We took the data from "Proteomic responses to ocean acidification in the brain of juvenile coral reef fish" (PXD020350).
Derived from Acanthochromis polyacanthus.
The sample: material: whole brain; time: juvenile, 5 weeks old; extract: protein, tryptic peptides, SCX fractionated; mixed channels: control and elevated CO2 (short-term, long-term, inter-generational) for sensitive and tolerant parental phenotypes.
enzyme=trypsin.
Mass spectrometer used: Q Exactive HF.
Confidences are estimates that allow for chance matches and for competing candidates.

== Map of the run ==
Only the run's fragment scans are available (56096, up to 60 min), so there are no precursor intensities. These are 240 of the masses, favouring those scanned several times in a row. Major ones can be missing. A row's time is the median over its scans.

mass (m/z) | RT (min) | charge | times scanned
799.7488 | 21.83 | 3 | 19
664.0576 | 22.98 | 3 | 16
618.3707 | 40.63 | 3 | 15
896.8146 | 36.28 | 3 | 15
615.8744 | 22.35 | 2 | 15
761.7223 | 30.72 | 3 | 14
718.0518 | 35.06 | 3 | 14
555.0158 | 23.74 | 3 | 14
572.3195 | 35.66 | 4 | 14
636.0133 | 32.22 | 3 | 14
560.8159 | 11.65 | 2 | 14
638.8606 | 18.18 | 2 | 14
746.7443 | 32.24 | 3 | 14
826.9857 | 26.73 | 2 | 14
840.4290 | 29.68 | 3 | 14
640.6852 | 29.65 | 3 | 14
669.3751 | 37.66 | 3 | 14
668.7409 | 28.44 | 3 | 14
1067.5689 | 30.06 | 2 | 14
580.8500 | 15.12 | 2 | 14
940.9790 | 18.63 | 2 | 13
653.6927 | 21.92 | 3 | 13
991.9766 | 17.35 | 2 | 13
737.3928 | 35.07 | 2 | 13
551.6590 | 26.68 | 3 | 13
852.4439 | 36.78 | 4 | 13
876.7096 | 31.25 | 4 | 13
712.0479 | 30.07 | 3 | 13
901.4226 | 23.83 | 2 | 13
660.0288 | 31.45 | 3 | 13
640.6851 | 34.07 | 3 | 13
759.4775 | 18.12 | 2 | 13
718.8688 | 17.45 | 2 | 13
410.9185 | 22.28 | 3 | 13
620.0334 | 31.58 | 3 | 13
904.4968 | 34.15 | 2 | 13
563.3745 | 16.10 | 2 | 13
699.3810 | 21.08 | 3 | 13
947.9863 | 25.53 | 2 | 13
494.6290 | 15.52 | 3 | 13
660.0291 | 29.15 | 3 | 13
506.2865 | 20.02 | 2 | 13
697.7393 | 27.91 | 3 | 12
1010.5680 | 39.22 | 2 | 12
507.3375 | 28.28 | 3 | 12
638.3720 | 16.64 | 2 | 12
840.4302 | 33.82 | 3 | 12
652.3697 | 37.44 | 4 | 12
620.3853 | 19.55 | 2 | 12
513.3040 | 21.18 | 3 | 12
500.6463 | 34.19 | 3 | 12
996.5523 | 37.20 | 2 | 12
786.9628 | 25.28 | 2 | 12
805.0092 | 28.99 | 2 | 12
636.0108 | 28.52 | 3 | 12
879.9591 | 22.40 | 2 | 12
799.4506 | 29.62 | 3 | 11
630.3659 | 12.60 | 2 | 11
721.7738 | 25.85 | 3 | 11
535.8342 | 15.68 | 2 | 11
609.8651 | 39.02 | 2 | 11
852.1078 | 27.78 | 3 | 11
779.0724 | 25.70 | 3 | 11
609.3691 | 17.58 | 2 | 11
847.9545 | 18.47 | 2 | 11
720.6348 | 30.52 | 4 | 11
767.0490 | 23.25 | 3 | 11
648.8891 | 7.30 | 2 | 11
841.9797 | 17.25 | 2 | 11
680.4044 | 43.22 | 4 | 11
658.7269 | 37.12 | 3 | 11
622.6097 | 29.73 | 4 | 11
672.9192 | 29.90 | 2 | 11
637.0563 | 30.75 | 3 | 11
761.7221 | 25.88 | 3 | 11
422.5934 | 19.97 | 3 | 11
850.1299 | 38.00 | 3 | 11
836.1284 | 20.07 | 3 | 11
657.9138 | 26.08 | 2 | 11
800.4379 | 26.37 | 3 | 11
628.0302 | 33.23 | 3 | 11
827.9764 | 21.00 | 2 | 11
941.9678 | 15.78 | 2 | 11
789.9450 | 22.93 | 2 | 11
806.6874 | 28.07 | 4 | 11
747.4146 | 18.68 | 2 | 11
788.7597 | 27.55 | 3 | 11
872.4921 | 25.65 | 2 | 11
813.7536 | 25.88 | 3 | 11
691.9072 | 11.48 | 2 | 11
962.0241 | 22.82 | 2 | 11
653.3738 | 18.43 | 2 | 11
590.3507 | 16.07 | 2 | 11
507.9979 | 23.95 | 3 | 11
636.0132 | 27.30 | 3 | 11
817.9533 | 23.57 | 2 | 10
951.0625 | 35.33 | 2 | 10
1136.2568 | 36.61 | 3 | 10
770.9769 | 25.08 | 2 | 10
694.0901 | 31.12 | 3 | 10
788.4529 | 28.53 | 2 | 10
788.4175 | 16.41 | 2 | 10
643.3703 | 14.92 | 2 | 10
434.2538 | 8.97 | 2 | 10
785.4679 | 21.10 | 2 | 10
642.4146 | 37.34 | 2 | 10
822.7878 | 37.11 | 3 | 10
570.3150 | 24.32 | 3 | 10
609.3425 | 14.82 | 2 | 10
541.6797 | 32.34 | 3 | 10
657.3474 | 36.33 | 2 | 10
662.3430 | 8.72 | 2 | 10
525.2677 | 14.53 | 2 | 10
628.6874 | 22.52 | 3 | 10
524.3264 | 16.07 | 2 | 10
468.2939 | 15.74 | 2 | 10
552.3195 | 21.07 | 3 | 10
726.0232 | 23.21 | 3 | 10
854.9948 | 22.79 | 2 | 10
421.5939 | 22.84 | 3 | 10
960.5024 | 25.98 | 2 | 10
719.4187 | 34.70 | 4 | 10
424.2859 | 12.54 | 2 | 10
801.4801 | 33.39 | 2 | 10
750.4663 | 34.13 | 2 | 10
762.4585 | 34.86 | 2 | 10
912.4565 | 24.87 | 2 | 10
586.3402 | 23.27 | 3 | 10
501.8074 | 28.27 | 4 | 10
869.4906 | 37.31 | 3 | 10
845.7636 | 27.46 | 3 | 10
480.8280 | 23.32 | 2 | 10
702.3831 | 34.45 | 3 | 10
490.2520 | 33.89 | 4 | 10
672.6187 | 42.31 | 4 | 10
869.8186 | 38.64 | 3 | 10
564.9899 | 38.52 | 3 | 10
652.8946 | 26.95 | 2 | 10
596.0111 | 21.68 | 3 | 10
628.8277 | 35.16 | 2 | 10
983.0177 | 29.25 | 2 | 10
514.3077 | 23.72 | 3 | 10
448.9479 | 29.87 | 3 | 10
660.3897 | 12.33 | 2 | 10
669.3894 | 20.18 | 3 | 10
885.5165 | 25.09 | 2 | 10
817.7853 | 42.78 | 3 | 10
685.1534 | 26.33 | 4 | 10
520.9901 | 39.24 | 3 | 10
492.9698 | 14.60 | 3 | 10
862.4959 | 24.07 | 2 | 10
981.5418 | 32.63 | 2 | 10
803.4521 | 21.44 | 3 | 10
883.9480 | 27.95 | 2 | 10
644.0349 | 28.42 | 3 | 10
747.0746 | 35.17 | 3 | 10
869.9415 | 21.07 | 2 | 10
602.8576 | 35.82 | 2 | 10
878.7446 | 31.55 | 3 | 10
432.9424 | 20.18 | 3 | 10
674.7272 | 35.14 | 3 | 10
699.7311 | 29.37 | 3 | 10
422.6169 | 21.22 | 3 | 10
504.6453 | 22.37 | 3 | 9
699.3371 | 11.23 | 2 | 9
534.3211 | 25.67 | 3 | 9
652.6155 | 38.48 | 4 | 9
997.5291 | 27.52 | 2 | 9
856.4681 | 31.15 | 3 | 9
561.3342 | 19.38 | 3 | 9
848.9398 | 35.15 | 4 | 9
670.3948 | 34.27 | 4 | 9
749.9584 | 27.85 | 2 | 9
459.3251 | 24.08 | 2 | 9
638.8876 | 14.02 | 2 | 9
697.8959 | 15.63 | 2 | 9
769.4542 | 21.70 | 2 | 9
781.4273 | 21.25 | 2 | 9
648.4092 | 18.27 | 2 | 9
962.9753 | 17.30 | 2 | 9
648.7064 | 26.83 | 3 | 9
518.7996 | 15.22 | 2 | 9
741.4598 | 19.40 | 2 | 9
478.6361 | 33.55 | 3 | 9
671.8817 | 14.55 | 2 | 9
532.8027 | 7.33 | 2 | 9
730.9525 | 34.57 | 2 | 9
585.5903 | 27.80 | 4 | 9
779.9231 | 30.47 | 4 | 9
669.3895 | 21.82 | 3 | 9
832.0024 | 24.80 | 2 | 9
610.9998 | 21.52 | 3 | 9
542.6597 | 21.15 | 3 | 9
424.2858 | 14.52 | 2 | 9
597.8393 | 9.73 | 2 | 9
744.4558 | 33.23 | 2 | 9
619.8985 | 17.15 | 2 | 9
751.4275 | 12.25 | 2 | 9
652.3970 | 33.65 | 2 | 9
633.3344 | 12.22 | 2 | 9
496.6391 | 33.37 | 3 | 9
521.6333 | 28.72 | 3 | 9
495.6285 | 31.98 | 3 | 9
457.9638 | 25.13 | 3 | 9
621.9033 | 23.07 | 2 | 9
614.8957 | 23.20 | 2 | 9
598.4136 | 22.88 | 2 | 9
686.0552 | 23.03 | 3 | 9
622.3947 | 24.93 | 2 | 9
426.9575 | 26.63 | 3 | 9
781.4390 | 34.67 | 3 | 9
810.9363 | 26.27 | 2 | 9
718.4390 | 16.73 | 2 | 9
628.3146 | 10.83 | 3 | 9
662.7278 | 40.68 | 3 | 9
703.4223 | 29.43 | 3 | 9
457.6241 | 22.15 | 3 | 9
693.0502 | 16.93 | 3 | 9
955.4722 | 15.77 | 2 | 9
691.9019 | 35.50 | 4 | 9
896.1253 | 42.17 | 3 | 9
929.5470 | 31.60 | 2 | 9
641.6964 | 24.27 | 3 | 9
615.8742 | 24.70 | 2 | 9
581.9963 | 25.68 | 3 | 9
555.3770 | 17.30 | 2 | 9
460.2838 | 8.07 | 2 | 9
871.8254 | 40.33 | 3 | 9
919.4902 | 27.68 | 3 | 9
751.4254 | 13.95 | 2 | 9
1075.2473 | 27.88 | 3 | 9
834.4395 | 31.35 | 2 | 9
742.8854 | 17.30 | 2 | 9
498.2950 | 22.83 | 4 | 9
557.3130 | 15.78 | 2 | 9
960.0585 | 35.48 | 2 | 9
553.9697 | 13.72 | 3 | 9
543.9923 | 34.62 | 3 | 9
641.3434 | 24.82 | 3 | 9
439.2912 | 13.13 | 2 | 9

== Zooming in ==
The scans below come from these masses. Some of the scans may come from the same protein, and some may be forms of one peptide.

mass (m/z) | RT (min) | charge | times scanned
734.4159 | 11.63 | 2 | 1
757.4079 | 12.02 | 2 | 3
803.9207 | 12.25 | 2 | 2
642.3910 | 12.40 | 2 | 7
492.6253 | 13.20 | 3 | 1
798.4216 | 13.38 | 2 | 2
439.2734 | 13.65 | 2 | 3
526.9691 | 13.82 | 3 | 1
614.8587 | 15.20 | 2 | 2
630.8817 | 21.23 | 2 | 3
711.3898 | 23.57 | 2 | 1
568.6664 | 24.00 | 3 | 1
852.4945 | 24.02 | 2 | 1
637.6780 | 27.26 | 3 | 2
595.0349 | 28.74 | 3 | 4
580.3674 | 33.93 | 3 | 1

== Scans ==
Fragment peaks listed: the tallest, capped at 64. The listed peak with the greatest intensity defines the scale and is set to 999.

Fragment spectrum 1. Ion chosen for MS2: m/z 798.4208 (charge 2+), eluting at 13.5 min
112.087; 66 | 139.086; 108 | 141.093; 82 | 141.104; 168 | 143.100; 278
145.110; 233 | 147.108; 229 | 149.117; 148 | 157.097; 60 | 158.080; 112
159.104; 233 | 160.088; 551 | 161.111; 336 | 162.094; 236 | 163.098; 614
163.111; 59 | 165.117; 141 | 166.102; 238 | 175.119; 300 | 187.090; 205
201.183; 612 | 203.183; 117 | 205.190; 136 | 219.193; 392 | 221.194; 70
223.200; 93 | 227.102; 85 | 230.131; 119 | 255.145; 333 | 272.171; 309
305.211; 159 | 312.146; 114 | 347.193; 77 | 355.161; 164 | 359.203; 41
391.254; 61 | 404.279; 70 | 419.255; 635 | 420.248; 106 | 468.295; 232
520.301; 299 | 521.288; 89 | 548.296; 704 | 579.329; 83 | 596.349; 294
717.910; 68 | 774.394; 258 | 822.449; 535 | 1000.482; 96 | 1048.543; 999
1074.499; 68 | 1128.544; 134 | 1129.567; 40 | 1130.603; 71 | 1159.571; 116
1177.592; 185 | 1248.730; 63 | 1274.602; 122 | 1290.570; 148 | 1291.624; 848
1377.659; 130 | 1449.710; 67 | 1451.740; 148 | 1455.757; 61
Explained peaks:
y9	1048.543
b2	548.296
b1	419.255
y7	822.449
y2-NH3	255.145
y2	272.171
y1	175.119
a2	520.301
y5	596.349
b4	774.394
y4	468.295
y10	1177.592
internal PEQ	355.161
intact tag	305.211
b7	1128.544
y10-H2O	1159.571
b6	1000.482
y5-NH3	579.329
imm. R-NH3	112.087
a1	391.254
Leading candidate: [iTRAQ8plex]-NEPEPEQPVPR
Match confidence: confident, 99%
Source protein: BR serine/threonine kinase 2 (BRSK2, A0A3Q1FF39)

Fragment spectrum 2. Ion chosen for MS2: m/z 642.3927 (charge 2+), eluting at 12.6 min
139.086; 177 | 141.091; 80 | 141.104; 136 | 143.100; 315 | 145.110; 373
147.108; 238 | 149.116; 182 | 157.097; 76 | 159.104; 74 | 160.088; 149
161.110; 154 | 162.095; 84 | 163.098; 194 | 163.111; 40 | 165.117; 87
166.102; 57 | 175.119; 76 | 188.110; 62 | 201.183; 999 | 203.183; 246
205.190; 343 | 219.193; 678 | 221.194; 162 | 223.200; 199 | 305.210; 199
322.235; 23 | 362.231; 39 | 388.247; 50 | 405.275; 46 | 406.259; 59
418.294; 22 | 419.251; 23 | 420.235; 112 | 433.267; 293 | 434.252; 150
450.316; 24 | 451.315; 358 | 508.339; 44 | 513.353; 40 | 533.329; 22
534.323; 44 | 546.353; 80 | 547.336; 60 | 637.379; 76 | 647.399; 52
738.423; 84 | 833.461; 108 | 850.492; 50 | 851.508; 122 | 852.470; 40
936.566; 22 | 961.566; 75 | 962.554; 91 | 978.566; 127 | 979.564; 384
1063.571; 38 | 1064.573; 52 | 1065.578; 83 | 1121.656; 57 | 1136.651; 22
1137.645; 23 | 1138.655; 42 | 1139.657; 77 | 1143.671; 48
Explained peaks:
y1	451.315
intact tag	305.210
b6	833.461
y4	738.423
b3	546.353
y3	637.379
b4	647.399
y2	508.339
y5++	419.251
Leading candidate: [iTRAQ8plex]-AAVTEGK[iTRAQ8plex]
Match confidence: fairly confident, 90%
Source protein: Cadherin domain-containing protein (A0A3Q1GEW5)

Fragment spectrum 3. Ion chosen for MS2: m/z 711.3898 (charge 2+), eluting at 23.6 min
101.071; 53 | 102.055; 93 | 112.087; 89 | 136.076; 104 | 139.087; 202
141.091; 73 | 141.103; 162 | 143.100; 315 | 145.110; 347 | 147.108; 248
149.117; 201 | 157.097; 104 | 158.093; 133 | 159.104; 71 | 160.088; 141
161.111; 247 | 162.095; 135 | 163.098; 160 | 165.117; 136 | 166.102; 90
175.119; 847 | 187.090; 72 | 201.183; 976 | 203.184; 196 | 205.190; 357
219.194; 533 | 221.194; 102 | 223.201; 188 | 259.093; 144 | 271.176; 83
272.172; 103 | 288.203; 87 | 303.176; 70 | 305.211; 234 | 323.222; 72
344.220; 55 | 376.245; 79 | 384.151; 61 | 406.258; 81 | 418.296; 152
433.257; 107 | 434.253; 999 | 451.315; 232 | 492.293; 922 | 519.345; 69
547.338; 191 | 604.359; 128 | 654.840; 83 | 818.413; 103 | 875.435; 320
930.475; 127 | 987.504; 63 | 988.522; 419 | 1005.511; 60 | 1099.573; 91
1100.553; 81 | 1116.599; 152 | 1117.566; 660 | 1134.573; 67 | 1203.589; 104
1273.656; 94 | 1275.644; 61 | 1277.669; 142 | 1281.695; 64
Explained peaks:
b1	434.253
y4	492.293
y1	175.119
y9	988.522
y8	875.435
intact tag	305.211
b2	547.338
y1-NH3	158.093
b3	604.359
b6	930.475
y7	818.413
imm. E	102.055
imm. R-NH3	112.087
y2	288.203
y2-NH3	271.176
a1	406.258
a2	519.345
b8	1134.573
b7	987.504
internal GPND	384.151
Leading candidate: [iTRAQ8plex]-EIGPNDGFLR
Match confidence: confident, 99%
Source protein: Dual specificity protein phosphatase (A0A3Q1EHY6)

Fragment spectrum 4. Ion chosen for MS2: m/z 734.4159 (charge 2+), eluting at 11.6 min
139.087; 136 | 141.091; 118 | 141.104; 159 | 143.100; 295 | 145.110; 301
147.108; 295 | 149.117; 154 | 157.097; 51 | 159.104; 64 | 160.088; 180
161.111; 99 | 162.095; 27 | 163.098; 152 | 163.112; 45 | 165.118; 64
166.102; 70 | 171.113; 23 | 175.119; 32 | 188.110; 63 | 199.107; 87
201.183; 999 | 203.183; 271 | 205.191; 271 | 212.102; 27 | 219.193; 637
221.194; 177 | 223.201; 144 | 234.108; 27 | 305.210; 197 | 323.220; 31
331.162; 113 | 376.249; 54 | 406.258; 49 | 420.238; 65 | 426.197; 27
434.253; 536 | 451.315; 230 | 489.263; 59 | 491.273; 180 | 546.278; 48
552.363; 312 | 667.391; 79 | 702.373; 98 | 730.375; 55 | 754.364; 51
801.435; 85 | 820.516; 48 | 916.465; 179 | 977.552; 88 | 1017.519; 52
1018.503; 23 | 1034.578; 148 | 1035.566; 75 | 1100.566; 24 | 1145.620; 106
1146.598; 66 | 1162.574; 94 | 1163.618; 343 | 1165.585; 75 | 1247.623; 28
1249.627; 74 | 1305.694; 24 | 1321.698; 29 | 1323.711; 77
Explained peaks:
b1	434.253
y2	552.363
y1	451.315
intact tag	305.210
b2	491.273
b6	916.465
y7	1034.578
b4	702.373
y6	977.552
b5	801.435
y3	667.391
b7	1017.519
a1	406.258
internal PNVD	426.197
Leading candidate: [iTRAQ8plex]-EGPNVDTK[iTRAQ8plex]
Match confidence: confident, 99%
Source protein: Zgc:77056 (A0A3Q1G4E1)

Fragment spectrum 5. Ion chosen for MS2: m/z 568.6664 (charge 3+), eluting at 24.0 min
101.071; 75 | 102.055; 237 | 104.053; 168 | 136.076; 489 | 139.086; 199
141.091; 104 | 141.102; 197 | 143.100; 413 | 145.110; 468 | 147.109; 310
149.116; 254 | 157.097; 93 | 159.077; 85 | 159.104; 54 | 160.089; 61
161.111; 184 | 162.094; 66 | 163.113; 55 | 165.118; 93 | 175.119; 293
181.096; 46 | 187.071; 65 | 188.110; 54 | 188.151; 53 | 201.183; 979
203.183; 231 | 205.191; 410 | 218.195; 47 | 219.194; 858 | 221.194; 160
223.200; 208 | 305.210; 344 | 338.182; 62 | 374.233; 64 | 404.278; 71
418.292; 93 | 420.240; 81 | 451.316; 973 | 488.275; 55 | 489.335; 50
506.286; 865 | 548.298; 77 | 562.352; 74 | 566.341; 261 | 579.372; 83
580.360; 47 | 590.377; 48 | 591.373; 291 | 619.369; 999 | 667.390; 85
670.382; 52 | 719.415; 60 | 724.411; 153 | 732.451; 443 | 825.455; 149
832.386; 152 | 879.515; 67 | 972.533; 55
Explained peaks:
b3	619.369
y1	451.316
b2	506.286
b4	732.451
intact tag	305.210
a3	591.373
y2	566.341
y4	724.411
y5	825.455
y3	667.390
b5	879.515
y6	972.533
b2-H2O	488.275
Leading candidate: [iTRAQ8plex]-SNILFTGTDK[iTRAQ8plex]
Match confidence: confident, 99%
Source protein: IgLON family member 5 (A0A3Q1GWG3)

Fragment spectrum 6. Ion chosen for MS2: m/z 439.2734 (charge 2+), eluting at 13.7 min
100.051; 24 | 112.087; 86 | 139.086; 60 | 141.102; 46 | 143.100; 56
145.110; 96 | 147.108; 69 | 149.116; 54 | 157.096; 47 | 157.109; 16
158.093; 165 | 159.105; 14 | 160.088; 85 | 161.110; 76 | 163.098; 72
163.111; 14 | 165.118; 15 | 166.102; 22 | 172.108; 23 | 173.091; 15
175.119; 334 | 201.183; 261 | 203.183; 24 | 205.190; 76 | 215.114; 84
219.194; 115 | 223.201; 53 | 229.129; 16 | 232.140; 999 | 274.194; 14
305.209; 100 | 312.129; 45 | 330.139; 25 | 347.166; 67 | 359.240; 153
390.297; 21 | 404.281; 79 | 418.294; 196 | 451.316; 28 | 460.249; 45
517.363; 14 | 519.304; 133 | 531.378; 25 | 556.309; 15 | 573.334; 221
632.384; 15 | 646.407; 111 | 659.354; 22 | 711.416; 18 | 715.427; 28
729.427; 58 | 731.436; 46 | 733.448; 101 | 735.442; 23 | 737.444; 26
Explained peaks: none made
Leading candidate: none found

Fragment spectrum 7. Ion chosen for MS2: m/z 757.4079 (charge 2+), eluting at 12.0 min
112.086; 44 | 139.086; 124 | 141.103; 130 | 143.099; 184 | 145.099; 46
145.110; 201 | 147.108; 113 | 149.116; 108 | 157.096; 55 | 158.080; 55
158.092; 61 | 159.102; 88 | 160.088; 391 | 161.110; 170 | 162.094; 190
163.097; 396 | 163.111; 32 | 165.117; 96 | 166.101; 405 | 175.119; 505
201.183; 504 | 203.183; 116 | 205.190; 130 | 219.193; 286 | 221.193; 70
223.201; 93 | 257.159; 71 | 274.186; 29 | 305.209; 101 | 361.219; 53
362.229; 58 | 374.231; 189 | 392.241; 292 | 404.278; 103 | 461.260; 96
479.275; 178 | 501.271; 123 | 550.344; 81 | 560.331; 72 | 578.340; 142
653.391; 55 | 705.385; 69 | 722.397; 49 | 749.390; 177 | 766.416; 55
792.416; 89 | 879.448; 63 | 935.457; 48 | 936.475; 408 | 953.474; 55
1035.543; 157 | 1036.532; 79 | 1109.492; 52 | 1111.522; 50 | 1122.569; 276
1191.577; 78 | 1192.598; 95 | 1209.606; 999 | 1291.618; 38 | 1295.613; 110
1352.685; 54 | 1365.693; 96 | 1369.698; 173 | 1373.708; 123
Explained peaks:
y1	175.119
y10	936.475
b1	392.241
y12	1122.569
b2	479.275
y11	1035.543
b3	578.340
intact tag	305.209
b2-H2O	461.260
y8	792.416
a3	550.344
b3-H2O	560.331
y2-NH3	257.159
y7	705.385
y9	879.448
y1-NH3	158.092
b8	953.474
y3	361.219
b5	722.397
b8-H2O	935.457
imm. R-NH3	112.086
y2	274.186
Leading candidate: [iTRAQ8plex]-SSVGSSGSVTSVR
Match confidence: confident, 99%
Source protein: Caskin-2 (A0A3Q1FDP7)

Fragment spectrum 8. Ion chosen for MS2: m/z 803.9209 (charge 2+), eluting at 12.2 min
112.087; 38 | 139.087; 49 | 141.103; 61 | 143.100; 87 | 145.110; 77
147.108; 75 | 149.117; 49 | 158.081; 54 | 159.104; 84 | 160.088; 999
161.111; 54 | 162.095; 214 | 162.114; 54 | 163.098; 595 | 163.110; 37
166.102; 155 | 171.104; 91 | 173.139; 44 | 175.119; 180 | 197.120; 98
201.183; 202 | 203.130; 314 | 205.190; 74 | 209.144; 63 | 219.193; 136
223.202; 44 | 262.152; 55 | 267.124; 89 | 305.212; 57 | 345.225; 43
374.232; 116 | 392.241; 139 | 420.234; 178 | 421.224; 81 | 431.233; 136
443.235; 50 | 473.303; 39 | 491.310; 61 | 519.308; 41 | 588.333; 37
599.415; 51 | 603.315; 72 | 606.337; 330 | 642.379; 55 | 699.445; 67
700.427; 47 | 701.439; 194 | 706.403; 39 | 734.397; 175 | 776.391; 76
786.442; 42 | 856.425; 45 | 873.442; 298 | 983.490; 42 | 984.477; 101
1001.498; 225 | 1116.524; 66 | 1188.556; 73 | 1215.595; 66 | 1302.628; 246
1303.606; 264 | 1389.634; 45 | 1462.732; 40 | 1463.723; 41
Explained peaks:
b3	606.337
y9	873.442
y10	1001.498
y1	175.119
b4	734.397
b1	392.241
y10-NH3	984.477
y8	776.391
y11	1116.524
y12	1215.595
b2	491.310
intact tag	305.212
y2	262.152
y9-NH3	856.425
y10-H2O	983.490
a4	706.403
b2-H2O	473.303
imm. R-NH3	112.087
b3-H2O	588.333
Leading candidate: [iTRAQ8plex]-SVDQPPGSVSSSR
Match confidence: confident, 99%
Source protein: Caskin-2 (A0A3Q1FDP7)

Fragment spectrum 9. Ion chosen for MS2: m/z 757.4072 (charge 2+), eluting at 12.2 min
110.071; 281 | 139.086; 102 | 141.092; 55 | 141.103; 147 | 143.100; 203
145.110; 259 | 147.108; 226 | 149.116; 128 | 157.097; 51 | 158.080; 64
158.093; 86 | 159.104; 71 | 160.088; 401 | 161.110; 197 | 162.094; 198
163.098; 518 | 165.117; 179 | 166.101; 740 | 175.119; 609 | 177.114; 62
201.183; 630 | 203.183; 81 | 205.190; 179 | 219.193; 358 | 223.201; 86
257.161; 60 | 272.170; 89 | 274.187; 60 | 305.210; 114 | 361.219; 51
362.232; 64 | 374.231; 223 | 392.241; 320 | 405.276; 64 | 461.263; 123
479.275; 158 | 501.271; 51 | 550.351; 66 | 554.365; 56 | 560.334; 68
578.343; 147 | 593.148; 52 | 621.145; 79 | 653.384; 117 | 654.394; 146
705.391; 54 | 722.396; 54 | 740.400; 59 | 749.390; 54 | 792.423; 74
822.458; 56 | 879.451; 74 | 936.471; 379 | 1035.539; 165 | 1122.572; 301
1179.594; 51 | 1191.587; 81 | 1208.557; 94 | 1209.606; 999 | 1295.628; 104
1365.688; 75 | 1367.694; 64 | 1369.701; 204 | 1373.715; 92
The same precursor as scan 7 and at about the same time. Recurring here: that scan's y2, y3, y7, y8, y9, y10, y11 and y12.
Explained peaks:
y1	175.119
y10	936.471
b1	392.241
y12	1122.572
y11	1035.539
b2	479.275
b3	578.343
b2-H2O	461.263
intact tag	305.210
y1-NH3	158.093
y8	792.423
y9	879.451
b3-H2O	560.334
a3	550.351
y2	274.187
y2-NH3	257.161
b5	722.396
y7	705.391
y3	361.219
Leading candidate: [iTRAQ8plex]-SSVGSSGSVTSVR
Match confidence: confident, 99%
Source protein: Caskin-2 (A0A3Q1FDP7)

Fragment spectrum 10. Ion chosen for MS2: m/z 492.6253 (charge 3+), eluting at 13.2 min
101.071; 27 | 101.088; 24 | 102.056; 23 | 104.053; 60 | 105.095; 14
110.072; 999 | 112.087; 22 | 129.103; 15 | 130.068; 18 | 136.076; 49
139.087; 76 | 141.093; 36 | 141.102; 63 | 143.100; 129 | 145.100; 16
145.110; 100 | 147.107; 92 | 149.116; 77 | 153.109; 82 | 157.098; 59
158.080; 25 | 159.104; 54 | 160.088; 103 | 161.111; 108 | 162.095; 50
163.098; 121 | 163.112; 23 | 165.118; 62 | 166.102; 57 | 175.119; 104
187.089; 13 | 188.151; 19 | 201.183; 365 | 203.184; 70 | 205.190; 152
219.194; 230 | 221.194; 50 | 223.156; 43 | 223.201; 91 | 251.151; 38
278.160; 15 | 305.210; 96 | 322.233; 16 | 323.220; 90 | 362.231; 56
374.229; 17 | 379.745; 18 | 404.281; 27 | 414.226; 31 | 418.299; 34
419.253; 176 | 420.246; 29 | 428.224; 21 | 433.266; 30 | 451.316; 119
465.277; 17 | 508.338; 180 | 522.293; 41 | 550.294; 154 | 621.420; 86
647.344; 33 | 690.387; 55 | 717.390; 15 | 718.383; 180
Explained peaks:
imm. H	110.072
y2	508.338
b4	718.383
b1	419.253
b2	550.294
y1	451.316
intact tag	305.210
y3	621.420
imm. M	104.053
a4	690.387
a2	522.293
b3	647.344
b5++	428.224
y4++	379.745
Leading candidate: [iTRAQ8plex]-NMPAHLGK[iTRAQ8plex]
Match confidence: confident, 99%
Source protein: IgLON family member 5 (A0A3Q1GWG3)

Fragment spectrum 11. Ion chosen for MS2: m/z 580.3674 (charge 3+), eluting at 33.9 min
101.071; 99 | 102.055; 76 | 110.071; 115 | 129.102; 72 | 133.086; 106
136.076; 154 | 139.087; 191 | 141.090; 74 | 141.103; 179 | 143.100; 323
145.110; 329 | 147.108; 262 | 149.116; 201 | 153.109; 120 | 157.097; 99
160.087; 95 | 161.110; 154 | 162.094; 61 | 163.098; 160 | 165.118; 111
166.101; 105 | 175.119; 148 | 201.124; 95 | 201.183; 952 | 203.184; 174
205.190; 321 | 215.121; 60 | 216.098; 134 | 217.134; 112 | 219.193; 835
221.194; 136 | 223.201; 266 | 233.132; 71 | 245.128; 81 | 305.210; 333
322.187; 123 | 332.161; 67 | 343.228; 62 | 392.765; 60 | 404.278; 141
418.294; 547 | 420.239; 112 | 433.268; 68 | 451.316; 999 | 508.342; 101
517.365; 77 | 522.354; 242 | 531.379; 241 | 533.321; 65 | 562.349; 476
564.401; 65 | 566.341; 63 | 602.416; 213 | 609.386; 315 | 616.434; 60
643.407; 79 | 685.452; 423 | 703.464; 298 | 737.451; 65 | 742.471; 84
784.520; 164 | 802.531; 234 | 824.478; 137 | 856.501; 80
Explained peaks:
y1	451.316
b1	418.294
b4-H2O	685.452
intact tag	305.210
y3	609.386
b4	703.464
y2	522.354
b2	531.379
b5	802.531
b3	602.416
b5-H2O	784.520
y5	824.478
imm. Q	101.071
y4	737.451
Leading candidate: [iTRAQ8plex]-LLATVLSQSAK[iTRAQ8plex]
Match confidence: confident, 99%
Source protein: Caskin-2 (A0A3Q1FDP7)

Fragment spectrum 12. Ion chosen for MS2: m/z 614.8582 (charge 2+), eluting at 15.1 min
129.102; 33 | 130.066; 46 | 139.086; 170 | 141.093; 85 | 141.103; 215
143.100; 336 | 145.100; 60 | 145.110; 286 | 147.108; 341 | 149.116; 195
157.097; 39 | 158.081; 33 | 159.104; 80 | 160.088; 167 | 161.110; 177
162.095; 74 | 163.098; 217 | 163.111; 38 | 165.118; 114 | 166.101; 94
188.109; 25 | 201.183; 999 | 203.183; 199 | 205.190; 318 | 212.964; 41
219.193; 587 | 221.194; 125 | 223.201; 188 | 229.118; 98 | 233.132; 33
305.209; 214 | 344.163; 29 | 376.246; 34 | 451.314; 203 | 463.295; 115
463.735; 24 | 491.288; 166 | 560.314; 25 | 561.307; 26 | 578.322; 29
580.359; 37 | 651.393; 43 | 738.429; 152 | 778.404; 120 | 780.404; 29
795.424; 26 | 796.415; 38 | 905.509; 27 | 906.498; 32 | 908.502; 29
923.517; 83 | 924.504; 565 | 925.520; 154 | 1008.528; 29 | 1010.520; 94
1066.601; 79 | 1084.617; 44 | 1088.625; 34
Explained peaks:
y1	451.314
y4	738.429
y2	580.359
b1	376.246
Leading candidate: [iTRAQ8plex]-AGGGTEK[iTRAQ8plex] selected as M+1
Match confidence: tentative, 55%
Source protein: Zgc:77056 (A0A3Q1G4E1), if the peptide is right

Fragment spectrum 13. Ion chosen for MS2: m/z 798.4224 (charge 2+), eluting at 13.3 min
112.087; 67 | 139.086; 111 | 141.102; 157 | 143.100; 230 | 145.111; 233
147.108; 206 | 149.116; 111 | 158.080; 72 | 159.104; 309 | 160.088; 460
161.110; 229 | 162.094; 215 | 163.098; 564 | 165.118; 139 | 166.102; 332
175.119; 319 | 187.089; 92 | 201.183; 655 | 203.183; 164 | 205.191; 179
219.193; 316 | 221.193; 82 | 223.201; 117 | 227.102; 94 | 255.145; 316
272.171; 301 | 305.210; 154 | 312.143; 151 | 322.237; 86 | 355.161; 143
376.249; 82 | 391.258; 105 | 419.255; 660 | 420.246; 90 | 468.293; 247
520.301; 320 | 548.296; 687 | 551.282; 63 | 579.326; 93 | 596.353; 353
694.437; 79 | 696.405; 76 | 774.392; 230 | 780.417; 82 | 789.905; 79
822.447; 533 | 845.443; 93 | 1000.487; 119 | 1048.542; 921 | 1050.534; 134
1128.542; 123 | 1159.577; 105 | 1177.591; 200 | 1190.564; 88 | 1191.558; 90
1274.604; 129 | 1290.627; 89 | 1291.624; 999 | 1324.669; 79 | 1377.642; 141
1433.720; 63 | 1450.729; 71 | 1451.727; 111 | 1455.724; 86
The same precursor as scan 1 and at about the same time. Recurring here: that scan's b7, y1, y2, y4, y5, y7, y9 and y10.
Explained peaks:
y9	1048.542
b2	548.296
b1	419.255
y7	822.447
y5	596.353
a2	520.301
y1	175.119
y2-NH3	255.145
y2	272.171
y4	468.293
b4	774.392
y10	1177.591
internal PEQ	355.161
b7	1128.542
b6	1000.487
a1	391.258
y10-H2O	1159.577
internal EP	227.102
y5-NH3	579.326
b9	1324.669
p-NH3++	789.905
imm. R-NH3	112.087
internal PEQPV	551.282
Leading candidate: [iTRAQ8plex]-NEPEPEQPVPR
Match confidence: confident, 99%
Source protein: BR serine/threonine kinase 2 (BRSK2, A0A3Q1FF39)

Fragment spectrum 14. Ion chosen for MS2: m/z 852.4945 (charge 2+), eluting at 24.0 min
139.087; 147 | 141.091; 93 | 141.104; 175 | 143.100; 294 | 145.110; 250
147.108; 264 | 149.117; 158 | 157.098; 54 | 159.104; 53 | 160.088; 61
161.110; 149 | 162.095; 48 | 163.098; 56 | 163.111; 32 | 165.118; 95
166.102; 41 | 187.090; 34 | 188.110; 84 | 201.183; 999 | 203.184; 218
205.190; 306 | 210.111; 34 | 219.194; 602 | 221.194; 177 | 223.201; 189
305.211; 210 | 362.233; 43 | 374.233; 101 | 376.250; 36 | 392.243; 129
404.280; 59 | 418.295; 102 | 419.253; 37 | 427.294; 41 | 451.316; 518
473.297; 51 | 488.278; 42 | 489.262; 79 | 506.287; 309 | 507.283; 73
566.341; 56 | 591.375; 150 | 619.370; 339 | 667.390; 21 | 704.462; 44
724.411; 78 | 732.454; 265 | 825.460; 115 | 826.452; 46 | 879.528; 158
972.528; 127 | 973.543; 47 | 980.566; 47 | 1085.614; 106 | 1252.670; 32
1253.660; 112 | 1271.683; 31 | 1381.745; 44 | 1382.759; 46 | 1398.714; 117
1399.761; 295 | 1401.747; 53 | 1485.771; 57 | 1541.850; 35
The same neutral mass as scan 5, at another charge and at about the same time. The peaks in common include that scan's b4, b5, y1, y2, y3, y4, y5 and y6.
Explained peaks:
y1	451.316
b3	619.370
b2	506.287
b4	732.454
intact tag	305.211
b5	879.528
a3	591.375
b1	392.243
y6	972.528
y5	825.460
b9	1253.660
y7	1085.614
b2-NH3	489.262
y4	724.411
y2	566.341
b6	980.566
a4	704.462
b2-H2O	488.278
y3	667.390
Leading candidate: [iTRAQ8plex]-SNILFTGTDK[iTRAQ8plex]
Match confidence: confident, 99%
Source protein: IgLON family member 5 (A0A3Q1GWG3)

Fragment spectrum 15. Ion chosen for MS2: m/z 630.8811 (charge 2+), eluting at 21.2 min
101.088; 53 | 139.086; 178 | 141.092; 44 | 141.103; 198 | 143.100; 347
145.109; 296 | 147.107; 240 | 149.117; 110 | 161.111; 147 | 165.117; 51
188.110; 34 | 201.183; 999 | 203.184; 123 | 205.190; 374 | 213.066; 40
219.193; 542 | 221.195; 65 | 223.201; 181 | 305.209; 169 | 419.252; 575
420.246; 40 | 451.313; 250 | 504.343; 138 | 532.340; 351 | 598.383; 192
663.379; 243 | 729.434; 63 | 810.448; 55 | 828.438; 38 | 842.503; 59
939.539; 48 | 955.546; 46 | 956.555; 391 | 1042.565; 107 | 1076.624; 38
Explained peaks: none made
Leading candidate: no reliable match

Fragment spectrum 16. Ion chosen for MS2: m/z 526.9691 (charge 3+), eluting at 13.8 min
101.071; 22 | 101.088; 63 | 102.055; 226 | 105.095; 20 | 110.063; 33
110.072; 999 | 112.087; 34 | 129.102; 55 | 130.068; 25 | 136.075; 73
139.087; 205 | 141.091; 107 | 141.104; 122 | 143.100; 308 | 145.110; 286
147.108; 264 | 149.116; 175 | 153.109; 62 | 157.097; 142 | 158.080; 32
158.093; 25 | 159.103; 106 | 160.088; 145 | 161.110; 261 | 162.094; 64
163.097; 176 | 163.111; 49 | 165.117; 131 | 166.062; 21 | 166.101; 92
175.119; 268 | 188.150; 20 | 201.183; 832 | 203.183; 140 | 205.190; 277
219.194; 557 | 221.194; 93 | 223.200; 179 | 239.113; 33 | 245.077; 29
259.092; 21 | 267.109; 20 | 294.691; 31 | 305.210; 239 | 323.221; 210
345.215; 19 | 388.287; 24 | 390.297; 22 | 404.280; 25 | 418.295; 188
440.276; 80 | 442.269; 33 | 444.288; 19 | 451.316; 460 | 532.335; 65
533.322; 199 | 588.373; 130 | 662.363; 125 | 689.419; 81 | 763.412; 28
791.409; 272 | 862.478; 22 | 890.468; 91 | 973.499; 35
Explained peaks:
imm. H	110.072
y1	451.316
b4	791.409
intact tag	305.210
imm. E	102.055
b2	533.322
b1	418.295
y2	588.373
b3	662.363
b5	890.468
y3	689.419
y2++	294.691
a4	763.412
a5	862.478
a1	390.297
y3++	345.215
Leading candidate: [iTRAQ8plex]-IDEEVTHK[iTRAQ8plex]
Match confidence: confident, 99%
Source protein: IgLON family member 5 (A0A3Q1GWG3)

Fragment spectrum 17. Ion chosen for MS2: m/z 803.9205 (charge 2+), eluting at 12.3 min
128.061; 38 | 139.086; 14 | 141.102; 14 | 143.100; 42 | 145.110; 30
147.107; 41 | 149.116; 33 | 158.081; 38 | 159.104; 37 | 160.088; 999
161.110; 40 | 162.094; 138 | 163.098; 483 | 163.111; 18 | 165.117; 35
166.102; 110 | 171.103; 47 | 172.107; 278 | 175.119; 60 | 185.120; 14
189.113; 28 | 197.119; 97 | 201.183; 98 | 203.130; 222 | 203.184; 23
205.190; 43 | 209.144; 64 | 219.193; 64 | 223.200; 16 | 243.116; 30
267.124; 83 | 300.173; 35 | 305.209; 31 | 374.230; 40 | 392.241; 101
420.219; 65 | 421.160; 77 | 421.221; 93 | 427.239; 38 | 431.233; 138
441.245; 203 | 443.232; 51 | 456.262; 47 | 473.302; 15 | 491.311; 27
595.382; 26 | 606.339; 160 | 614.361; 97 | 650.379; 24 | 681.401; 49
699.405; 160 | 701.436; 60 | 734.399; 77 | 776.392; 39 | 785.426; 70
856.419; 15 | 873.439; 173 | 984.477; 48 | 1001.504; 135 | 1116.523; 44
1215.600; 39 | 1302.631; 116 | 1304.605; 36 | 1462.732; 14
The same precursor as scan 8 and at about the same time. The peaks in common include that scan's b3, b4, y1, y8, y9, y10, y11 and y12.
Explained peaks:
y9	873.439
b3	606.339
y10	1001.504
b1	392.241
b4	734.399
y1	175.119
y10-NH3	984.477
y11	1116.523
y12	1215.600
y8	776.392
b2	491.311
y9-NH3	856.419
b2-H2O	473.302
Leading candidate: [iTRAQ8plex]-SVDQPPGSVSSSR
Match confidence: confident, 99%
Source protein: Caskin-2 (A0A3Q1FDP7)

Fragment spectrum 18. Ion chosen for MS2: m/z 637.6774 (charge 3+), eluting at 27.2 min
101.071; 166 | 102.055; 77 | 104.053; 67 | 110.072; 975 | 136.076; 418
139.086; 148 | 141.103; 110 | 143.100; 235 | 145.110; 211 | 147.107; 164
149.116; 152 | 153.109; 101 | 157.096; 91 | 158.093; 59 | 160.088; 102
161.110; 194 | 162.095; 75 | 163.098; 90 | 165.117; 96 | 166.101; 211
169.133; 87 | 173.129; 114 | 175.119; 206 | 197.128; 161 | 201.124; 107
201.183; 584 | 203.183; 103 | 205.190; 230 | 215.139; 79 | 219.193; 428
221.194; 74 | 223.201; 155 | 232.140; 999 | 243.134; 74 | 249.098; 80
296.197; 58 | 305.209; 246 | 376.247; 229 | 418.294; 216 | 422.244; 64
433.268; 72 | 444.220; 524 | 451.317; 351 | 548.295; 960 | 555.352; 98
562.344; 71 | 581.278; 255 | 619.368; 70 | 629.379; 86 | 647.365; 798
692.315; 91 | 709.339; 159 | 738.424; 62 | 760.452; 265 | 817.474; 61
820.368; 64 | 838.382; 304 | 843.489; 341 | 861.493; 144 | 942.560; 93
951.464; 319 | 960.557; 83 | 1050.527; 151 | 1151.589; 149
Explained peaks:
y2	232.140
imm. H	110.072
b3	548.295
b4	647.365
y4	444.220
b6-H2O	843.489
y8	951.464
y7	838.382
b5	760.452
y5	581.278
intact tag	305.209
b1	376.247
y1	175.119
imm. Q	101.071
internal IT-H2O	197.128
y6	709.339
y9	1050.527
y10	1151.589
b6	861.493
internal TV-CO	173.129
internal TV	201.124
b7-H2O	942.560
y6-NH3	692.315
b7	960.557
internal IT	215.139
imm. E	102.055
internal LE	243.134
b2	433.268
a4	619.368
y7-H2O	820.368
y1-NH3	158.093
Leading candidate: [iTRAQ8plex]-AGDVITVLEQHPDGR
Match confidence: confident, 99%
Source protein: Caskin-2 (A0A3Q1FDP7)

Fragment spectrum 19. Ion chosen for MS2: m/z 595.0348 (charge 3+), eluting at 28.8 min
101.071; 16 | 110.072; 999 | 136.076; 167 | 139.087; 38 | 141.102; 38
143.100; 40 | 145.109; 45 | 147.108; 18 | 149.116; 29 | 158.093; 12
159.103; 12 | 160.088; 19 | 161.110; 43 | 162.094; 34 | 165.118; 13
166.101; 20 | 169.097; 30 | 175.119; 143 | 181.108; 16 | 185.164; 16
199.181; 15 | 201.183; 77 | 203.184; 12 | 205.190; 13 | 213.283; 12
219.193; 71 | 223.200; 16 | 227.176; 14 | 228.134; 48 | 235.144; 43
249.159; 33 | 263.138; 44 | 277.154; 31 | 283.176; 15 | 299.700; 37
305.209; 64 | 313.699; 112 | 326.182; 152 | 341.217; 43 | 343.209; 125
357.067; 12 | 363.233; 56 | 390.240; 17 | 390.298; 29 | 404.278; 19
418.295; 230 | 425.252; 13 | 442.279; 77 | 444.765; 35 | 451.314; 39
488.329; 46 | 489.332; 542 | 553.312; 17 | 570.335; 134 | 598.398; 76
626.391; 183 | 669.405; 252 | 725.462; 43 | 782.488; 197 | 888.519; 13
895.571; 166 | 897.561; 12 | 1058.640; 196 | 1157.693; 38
Explained peaks:
imm. H	110.072
b2	489.332
y6	669.405
b1	418.295
y7	782.488
y9	1058.640
b3	626.391
imm. Y	136.076
y8	895.571
y3-NH3	326.182
y1	175.119
y5	570.335
y3	343.209
b3++	313.699
y4	442.279
a3	598.398
intact tag	305.209
b4++	363.233
internal VQ	228.134
internal VY	263.138
internal IVQ	341.217
b4	725.462
internal VY-CO	235.144
internal PA-CO	141.102
y10	1157.693
b5++	444.765
y5-NH3++	277.154
internal PA	169.097
a1	390.298
y5-NH3	553.312
internal YLI	390.240
imm. Q	101.071
internal LI-CO	199.181
internal LI	227.176
y4-NH3	425.252
b5	888.519
y1-NH3	158.093
Leading candidate: [iTRAQ8plex]-IAHVYLIVQVPAR
Match confidence: confident, 99%
Source protein: IgLON family member 5 (A0A3Q1GWG3)

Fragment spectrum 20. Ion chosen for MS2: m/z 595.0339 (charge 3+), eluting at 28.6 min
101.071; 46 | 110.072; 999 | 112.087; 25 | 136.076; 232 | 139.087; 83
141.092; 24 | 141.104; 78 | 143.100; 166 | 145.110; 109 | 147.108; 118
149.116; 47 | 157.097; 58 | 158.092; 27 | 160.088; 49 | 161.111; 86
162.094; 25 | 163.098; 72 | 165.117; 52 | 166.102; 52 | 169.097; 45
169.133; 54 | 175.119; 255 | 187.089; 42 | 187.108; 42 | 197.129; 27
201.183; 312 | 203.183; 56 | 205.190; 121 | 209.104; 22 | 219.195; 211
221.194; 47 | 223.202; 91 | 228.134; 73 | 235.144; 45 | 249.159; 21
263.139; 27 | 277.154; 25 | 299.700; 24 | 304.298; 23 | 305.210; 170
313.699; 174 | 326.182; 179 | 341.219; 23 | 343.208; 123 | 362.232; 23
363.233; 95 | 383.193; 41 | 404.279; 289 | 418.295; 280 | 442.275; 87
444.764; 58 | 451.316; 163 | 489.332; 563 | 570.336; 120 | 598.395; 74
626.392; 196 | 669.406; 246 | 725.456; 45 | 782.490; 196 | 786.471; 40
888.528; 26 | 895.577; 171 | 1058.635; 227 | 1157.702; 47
The same precursor as scan 19 and at about the same time. The peaks in common include that scan's y3, y4, y5, y6, y7, y8, y9 and y10.
Explained peaks:
imm. H	110.072
b2	489.332
b1	418.295
y1	175.119
y6	669.406
imm. Y	136.076
y9	1058.635
b3	626.392
y7	782.490
y3-NH3	326.182
b3++	313.699
y8	895.577
intact tag	305.210
y3	343.208
y5	570.336
b4++	363.233
y4	442.275
a3	598.395
internal VQ	228.134
b5++	444.764
internal VP-CO	169.133
y10	1157.702
imm. Q	101.071
b4	725.456
internal PA	169.097
internal VY-CO	235.144
internal VP	197.129
y1-NH3	158.092
internal VY	263.139
b5	888.528
imm. R-NH3	112.087
y5-NH3++	277.154
internal IVQ	341.219
internal AH	209.104
Leading candidate: [iTRAQ8plex]-IAHVYLIVQVPAR
Match confidence: confident, 99%
Source protein: IgLON family member 5 (A0A3Q1GWG3)

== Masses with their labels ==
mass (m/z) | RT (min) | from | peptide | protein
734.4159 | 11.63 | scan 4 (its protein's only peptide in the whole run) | [iTRAQ8plex]-EGPNVDTK[iTRAQ8plex] | Zgc:77056 (A0A3Q1G4E1) (rests on one peptide)
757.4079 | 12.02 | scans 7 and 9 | [iTRAQ8plex]-SSVGSSGSVTSVR | Caskin-2 (A0A3Q1FDP7)
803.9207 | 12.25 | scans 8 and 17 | [iTRAQ8plex]-SVDQPPGSVSSSR | Caskin-2 (A0A3Q1FDP7)
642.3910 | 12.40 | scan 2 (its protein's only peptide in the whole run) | [iTRAQ8plex]-AAVTEGK[iTRAQ8plex] | Cadherin domain-containing protein (A0A3Q1GEW5) (rests on one peptide)
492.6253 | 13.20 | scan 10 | [iTRAQ8plex]-NMPAHLGK[iTRAQ8plex] | IgLON family member 5 (A0A3Q1GWG3)
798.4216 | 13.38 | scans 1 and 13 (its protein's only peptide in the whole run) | [iTRAQ8plex]-NEPEPEQPVPR | BRSK2 (rests on one peptide)
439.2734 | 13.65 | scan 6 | not assigned | -
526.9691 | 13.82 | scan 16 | [iTRAQ8plex]-IDEEVTHK[iTRAQ8plex] | IgLON family member 5 (A0A3Q1GWG3)
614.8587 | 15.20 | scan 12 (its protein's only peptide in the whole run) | [iTRAQ8plex]-AGGGTEK[iTRAQ8plex] selected as M+1 (uncertain) | Zgc:77056 (A0A3Q1G4E1), if the peptide is right (rests on one peptide)
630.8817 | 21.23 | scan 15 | not assigned | -
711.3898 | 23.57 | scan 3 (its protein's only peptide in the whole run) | [iTRAQ8plex]-EIGPNDGFLR | Dual specificity protein phosphatase (A0A3Q1EHY6) (rests on one peptide)
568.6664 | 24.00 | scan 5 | [iTRAQ8plex]-SNILFTGTDK[iTRAQ8plex] | IgLON family member 5 (A0A3Q1GWG3)
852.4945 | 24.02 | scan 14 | [iTRAQ8plex]-SNILFTGTDK[iTRAQ8plex] | IgLON family member 5 (A0A3Q1GWG3)
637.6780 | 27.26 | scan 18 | [iTRAQ8plex]-AGDVITVLEQHPDGR | Caskin-2 (A0A3Q1FDP7)
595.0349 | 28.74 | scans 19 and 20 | [iTRAQ8plex]-IAHVYLIVQVPAR | IgLON family member 5 (A0A3Q1GWG3)
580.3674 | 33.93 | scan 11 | [iTRAQ8plex]-LLATVLSQSAK[iTRAQ8plex] | Caskin-2 (A0A3Q1FDP7)

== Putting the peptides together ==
- Scans 5, 10, 14, 16, 19 and 20: 4 peptides of IgLON family member 5 (A0A3Q1GWG3). These scans cover residues 50-57, 63-72, 116-128 and 218-225 of its 333 residues.
- Scans 7, 8, 9, 11, 17 and 18: 4 peptides of Caskin-2 (A0A3Q1FDP7). These scans cover residues 271-285, 437-449, 473-483 and 494-506 of its 1661 residues.